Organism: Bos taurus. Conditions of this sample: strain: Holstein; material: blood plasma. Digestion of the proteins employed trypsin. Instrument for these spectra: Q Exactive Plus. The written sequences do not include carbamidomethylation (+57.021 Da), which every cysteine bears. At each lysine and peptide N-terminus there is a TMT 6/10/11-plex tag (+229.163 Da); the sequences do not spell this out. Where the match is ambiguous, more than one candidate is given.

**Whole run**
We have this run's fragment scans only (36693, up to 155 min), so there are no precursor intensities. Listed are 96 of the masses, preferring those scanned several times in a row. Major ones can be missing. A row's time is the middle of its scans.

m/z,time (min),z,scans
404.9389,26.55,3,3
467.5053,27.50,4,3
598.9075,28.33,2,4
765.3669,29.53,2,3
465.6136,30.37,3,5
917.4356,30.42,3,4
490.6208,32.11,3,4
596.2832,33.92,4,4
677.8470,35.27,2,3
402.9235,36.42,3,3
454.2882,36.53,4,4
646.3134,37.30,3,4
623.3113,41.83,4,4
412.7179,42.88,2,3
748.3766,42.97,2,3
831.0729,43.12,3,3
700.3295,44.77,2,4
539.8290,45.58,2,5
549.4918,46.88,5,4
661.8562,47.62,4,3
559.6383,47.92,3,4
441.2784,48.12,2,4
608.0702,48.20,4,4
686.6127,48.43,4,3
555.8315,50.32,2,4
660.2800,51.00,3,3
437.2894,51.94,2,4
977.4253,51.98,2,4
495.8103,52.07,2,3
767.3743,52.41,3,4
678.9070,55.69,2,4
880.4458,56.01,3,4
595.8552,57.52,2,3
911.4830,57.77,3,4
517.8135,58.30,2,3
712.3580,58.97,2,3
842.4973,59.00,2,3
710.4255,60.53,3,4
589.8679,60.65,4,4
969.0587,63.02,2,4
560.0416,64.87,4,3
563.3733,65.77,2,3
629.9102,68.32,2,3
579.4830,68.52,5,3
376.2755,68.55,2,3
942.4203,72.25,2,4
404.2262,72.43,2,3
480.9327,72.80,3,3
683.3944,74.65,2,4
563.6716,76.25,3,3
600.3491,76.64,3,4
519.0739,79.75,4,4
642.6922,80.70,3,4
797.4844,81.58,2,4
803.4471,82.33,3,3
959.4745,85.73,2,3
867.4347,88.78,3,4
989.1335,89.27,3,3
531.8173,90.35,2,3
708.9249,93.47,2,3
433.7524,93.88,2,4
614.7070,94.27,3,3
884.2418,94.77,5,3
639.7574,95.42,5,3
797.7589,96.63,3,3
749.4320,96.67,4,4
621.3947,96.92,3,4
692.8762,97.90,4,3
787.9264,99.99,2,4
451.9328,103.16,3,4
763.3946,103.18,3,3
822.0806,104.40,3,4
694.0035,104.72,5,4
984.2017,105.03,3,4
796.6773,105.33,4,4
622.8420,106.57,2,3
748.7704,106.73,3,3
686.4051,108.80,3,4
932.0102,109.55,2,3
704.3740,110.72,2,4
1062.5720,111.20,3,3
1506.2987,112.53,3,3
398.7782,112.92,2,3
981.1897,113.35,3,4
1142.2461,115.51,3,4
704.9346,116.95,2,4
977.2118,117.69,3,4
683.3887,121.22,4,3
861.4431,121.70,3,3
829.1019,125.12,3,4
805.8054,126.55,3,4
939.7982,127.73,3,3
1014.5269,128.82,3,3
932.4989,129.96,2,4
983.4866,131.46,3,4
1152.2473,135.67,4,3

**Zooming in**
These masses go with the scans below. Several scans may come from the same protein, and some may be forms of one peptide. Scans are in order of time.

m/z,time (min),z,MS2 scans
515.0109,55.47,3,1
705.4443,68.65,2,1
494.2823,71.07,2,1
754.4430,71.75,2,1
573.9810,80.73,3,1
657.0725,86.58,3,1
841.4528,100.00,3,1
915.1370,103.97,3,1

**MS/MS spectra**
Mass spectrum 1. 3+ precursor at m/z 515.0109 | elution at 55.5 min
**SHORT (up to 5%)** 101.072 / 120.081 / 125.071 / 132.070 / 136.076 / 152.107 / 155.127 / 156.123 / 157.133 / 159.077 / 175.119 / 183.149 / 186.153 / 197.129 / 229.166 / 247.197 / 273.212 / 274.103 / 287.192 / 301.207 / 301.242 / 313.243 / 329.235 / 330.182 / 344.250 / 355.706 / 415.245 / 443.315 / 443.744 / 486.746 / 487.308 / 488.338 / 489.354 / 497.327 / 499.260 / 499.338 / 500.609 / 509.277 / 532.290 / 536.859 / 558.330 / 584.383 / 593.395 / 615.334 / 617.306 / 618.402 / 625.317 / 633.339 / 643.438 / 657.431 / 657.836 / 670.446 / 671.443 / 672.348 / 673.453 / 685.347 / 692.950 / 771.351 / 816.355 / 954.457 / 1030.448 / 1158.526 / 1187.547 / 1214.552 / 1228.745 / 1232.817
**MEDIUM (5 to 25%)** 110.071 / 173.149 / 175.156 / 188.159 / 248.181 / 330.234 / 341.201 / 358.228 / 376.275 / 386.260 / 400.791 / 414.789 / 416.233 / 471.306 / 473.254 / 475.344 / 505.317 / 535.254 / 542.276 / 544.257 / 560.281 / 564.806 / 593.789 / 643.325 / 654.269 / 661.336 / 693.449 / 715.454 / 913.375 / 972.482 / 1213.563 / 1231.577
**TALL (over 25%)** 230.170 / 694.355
Candidates, best first: {"QLKPLEK": 0.99}
Matched peaks: 101.072 is imm(Q), 230.170 is whole tag, 330.234 is a(1), 358.228 is b(1), 376.275 is y(1), 414.789 is b(3)++, 443.315 is a(2), 487.308 is y(2)-H2O, 505.317 is y(2), 536.859 is y(5)++, 584.383 is b(6)++, 593.395 is y(6)++, 618.402 is y(3), 715.454 is y(4)

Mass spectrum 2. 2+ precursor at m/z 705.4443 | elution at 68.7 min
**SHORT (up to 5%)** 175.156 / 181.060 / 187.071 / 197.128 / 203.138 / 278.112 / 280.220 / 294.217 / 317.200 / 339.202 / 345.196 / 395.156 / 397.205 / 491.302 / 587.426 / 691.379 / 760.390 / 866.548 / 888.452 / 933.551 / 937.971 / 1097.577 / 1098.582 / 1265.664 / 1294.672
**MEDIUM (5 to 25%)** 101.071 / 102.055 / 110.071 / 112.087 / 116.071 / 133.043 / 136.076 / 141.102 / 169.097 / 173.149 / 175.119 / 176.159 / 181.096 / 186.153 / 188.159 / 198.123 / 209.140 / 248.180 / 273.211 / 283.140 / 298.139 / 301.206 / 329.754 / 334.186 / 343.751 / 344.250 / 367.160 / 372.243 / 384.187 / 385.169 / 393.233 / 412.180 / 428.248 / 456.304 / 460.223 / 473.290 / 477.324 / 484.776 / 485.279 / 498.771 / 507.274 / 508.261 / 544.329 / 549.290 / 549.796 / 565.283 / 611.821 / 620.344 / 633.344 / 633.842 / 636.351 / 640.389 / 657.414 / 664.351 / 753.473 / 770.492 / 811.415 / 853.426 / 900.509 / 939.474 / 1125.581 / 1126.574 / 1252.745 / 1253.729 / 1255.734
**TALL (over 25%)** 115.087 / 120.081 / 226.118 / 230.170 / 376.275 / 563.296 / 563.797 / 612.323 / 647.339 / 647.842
Candidates, best first: {"AATALIYTK": 0.99}
Matched peaks: 136.076 is imm(Y), 230.170 is whole tag, 273.211 is a(1), 301.206 is b(1), 344.250 is a(2), 372.243 is b(2), 376.275 is y(1), 473.290 is b(3), 477.324 is y(2), 544.329 is b(4), 640.389 is y(3), 657.414 is b(5), 753.473 is y(4), 770.492 is b(6), 866.548 is y(5), 933.551 is b(7)

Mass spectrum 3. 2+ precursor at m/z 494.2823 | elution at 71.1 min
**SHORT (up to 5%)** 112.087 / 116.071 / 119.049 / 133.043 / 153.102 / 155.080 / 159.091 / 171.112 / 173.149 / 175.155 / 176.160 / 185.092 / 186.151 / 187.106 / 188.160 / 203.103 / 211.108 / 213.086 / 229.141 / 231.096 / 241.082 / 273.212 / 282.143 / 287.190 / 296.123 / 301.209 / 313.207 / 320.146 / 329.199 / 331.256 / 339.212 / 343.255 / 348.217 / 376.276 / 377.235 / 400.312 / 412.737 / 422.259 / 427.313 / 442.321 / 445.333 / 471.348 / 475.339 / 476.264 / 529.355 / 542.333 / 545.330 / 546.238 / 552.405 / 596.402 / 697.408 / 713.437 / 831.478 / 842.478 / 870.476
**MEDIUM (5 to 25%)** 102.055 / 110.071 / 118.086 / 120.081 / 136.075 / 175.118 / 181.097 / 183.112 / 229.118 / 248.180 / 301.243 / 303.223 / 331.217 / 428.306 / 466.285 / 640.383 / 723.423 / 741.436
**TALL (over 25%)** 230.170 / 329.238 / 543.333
Candidates, best first: {"VVDPTEV": 0.99}
Matched peaks: 102.055 is imm(E), 118.086 is y(1), 185.092 is int(DP-CO), 203.103 is int(TE-CO), 213.086 is int(DP), 229.118 is y(2)-H2O, 230.170 is whole tag, 231.096 is int(TE), 301.243 is a(1), 329.238 is b(1), 400.312 is a(2), 428.306 is b(2), 543.333 is b(3), 640.383 is b(4), 713.437 is a(5), 723.423 is b(5)-H2O, 741.436 is b(5), 842.478 is a(6), 870.476 is b(6)

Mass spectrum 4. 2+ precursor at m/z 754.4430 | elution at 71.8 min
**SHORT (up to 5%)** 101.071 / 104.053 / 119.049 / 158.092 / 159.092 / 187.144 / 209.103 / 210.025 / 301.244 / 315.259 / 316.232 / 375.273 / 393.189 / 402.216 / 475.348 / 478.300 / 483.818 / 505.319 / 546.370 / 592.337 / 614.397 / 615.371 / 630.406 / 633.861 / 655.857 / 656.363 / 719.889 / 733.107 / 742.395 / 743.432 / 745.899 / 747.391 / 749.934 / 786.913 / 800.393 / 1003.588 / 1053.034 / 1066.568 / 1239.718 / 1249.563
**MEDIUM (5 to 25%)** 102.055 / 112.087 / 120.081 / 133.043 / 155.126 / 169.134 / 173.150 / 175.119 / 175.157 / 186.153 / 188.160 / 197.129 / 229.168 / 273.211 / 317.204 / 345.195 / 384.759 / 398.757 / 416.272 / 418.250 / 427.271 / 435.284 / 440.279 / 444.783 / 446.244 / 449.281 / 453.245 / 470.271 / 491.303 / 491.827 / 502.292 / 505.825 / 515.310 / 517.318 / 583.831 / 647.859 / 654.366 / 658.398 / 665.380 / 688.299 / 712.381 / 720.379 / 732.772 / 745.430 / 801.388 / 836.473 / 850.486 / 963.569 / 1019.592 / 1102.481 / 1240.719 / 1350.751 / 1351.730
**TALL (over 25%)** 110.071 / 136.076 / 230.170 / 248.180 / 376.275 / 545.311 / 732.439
Candidates, best first: {"DTVLPVYDK": 0.99}
Matched peaks: 136.076 is imm(Y), 230.170 is whole tag, 317.204 is a(1), 345.195 is b(1), 376.275 is y(1), 418.250 is a(2), 446.244 is b(2), 491.303 is y(2), 517.318 is a(3), 545.311 is b(3), 630.406 is a(4), 654.366 is y(3), 658.398 is b(4), 745.430 is prec-H2O++, 850.486 is y(5), 963.569 is y(6)

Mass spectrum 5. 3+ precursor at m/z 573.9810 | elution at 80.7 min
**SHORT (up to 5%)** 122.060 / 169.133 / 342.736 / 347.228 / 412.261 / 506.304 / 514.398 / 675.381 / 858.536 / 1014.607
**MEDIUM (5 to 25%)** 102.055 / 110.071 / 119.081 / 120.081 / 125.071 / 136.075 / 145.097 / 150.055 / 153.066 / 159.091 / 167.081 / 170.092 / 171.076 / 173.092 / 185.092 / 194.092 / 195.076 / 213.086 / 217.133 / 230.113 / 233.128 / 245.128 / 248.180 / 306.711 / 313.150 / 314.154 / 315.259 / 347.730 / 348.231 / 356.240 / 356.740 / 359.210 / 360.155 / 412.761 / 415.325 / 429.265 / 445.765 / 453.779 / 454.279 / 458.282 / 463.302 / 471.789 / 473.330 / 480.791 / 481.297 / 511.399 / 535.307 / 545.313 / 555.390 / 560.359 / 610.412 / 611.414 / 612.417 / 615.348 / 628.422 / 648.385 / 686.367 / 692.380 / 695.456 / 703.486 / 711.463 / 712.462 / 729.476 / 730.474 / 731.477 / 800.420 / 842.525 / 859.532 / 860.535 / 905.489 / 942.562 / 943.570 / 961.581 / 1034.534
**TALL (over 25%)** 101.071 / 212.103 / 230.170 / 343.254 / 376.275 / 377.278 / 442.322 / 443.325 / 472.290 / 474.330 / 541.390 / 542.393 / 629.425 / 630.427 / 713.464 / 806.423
Candidates, best first: {"AQWANPFDPSK with an M+1 precursor": 0.65, "other": 0.35}
Matched peaks: 101.071 is imm(Q), 120.081 is imm(F), 159.091 is imm(W), 230.170 is whole tag, 376.275 is y(1), 429.265 is b(2), 463.302 is y(2), 560.359 is y(3), 615.348 is b(3), 675.381 is y(4), 800.420 is b(5)

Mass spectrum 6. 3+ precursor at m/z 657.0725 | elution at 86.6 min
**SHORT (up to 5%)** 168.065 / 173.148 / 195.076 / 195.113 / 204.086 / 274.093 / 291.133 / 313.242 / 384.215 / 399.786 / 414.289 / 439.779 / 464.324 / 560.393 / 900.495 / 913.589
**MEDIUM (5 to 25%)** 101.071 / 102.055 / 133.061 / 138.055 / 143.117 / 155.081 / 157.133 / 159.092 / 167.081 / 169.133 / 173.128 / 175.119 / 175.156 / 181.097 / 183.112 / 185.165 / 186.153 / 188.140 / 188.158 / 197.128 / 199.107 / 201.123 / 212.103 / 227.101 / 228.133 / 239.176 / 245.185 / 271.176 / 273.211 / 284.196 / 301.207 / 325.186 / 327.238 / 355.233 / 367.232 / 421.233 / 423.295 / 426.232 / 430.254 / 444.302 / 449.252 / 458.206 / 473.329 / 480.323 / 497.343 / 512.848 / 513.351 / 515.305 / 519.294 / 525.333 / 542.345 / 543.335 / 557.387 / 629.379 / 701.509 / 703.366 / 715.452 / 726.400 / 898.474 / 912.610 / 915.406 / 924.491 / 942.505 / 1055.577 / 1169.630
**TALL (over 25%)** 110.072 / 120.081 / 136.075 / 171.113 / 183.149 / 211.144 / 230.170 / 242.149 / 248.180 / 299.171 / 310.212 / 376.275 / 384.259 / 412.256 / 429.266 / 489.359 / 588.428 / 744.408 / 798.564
Candidates, best first: {"AQLSDPTLNPLVLK with an M+2 precursor": 0.99}
Matched peaks: 101.071 is imm(Q), 230.170 is whole tag, 245.185 is y(2)++, 273.211 is a(1), 301.207 is b(1), 310.212 is int(PLV), 325.186 is int(LNP), 376.275 is y(1), 399.786 is y(5)++, 423.295 is int(PLVL), 426.232 is int(PTLN), 429.266 is b(2), 489.359 is y(2), 513.351 is y(7)++, 525.333 is b(3)-NH3, 542.345 is b(3), 588.428 is y(3), 629.379 is b(4), 701.509 is y(4), 726.400 is b(5)-H2O, 744.408 is b(5), 798.564 is y(5), 912.610 is y(6), 924.491 is b(7)-H2O, 942.505 is b(7), 1055.577 is b(8), 1169.630 is b(9)

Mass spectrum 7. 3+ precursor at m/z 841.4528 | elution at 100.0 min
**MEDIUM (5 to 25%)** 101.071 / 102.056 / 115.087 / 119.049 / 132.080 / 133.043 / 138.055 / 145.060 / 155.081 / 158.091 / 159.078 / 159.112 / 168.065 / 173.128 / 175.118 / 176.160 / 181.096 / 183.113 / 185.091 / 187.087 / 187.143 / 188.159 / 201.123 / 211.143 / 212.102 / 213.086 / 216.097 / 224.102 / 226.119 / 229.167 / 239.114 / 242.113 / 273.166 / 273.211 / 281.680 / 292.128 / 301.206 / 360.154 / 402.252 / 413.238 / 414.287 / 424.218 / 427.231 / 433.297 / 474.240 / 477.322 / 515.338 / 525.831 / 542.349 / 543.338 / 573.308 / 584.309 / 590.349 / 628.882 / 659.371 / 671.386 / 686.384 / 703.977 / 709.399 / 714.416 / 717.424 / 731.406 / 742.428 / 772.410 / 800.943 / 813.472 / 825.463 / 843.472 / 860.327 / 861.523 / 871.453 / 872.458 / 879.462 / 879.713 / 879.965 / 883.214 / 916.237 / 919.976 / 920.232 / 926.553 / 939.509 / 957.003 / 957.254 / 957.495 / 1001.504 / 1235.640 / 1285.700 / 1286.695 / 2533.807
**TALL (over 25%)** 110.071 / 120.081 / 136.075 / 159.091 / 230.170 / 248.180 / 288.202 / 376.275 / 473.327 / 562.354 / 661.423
Candidates, best first: {"ALQEATYQTPDFIVPLTDLR with an M+2 precursor": 0.65, "ALQEATYQ(+0.98)TPDFIVPLTDLR with an M+1 precursor": 0.25}
A deamidated peptide is hard to tell from a heavier isotope of the unmodified one.
Matched peaks for the leading candidate: 101.071 is imm(Q), 102.056 is imm(E), 120.081 is imm(F), 136.075 is imm(Y), 158.091 is y(1)-NH3, 175.118 is y(1), 230.170 is whole tag, 273.211 is a(1), 288.202 is y(2), 301.206 is b(1), 360.154 is int(PDF), 414.287 is b(2), 542.349 is b(3), 671.386 is b(4), 714.416 is y(6), 742.428 is b(5), 813.472 is y(7), 825.463 is b(6)-H2O, 843.472 is b(6), 926.553 is y(8), 1235.640 is b(9), 1285.700 is y(11), 1286.695 is y(11) M+1

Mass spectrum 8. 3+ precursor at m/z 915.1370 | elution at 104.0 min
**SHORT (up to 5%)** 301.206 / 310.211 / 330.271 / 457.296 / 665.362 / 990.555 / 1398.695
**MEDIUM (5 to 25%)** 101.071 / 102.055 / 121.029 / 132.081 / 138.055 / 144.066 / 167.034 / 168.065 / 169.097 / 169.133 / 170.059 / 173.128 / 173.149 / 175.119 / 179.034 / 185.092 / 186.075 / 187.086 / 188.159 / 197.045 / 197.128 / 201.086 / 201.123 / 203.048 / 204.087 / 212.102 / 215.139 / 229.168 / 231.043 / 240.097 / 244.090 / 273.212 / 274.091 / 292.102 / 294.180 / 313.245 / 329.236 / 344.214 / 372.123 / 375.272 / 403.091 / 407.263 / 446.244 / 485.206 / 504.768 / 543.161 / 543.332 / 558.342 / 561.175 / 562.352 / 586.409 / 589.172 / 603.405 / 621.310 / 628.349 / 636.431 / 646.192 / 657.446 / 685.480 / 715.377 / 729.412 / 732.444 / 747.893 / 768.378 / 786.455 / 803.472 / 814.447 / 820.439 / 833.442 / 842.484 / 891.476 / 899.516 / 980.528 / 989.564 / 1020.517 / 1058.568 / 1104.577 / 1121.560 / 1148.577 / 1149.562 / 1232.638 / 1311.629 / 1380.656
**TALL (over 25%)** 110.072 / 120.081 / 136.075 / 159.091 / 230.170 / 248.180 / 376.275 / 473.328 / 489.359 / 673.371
Candidates, best first: {"NLTDFAEQYSIQDWAENLK": 0.99}
Matched peaks: 101.071 is imm(Q), 102.055 is imm(E), 120.081 is imm(F), 136.075 is imm(Y), 159.091 is imm(W), 230.170 is whole tag, 344.214 is b(1), 376.275 is y(1), 457.296 is b(2), 489.359 is y(2), 558.342 is b(3), 603.405 is y(3), 673.371 is b(4), 732.444 is y(4), 786.455 is y(5)-NH3, 803.472 is y(5), 820.439 is b(5), 891.476 is b(6), 989.564 is y(6), 1020.517 is b(7), 1104.577 is y(7), 1148.577 is b(8), 1232.638 is y(8), 1311.629 is b(9), 1380.656 is b(10)-H2O

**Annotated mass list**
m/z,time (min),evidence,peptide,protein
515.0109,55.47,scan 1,QLKPLEK,SERPINA7
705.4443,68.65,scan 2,AATALIYTK,APOB
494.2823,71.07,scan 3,VVDPTEV,a variant or close relative of SERPINA7
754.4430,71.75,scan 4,DTVLPVYDK,APOB
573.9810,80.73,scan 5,AQWANPFDPSK with an M+1 precursor (uncertain),"SERPINA7, if the peptide is right"
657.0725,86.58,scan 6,AQLSDPTLNPLVLK with an M+2 precursor,APOB
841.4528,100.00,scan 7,ALQEATYQTPDFIVPLTDLR with an M+2 precursor (uncertain),APOB
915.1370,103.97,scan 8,NLTDFAEQYSIQDWAENLK,APOB

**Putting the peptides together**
- Scans 1 and 3: 2 peptides of Thyroxine-binding globulin (SERPINA7, Q9TT36) or of its close relatives. Scan 5 may belong here too.
- Scans 2, 4, 6, 7 and 8: 5 peptides of Apolipoprotein B (APOB, E1BNR0). These scans cover residues 2551-2569, 2597-2616, 2803-2816, 3666-3674 and 3696-3704 of its 4567 residues.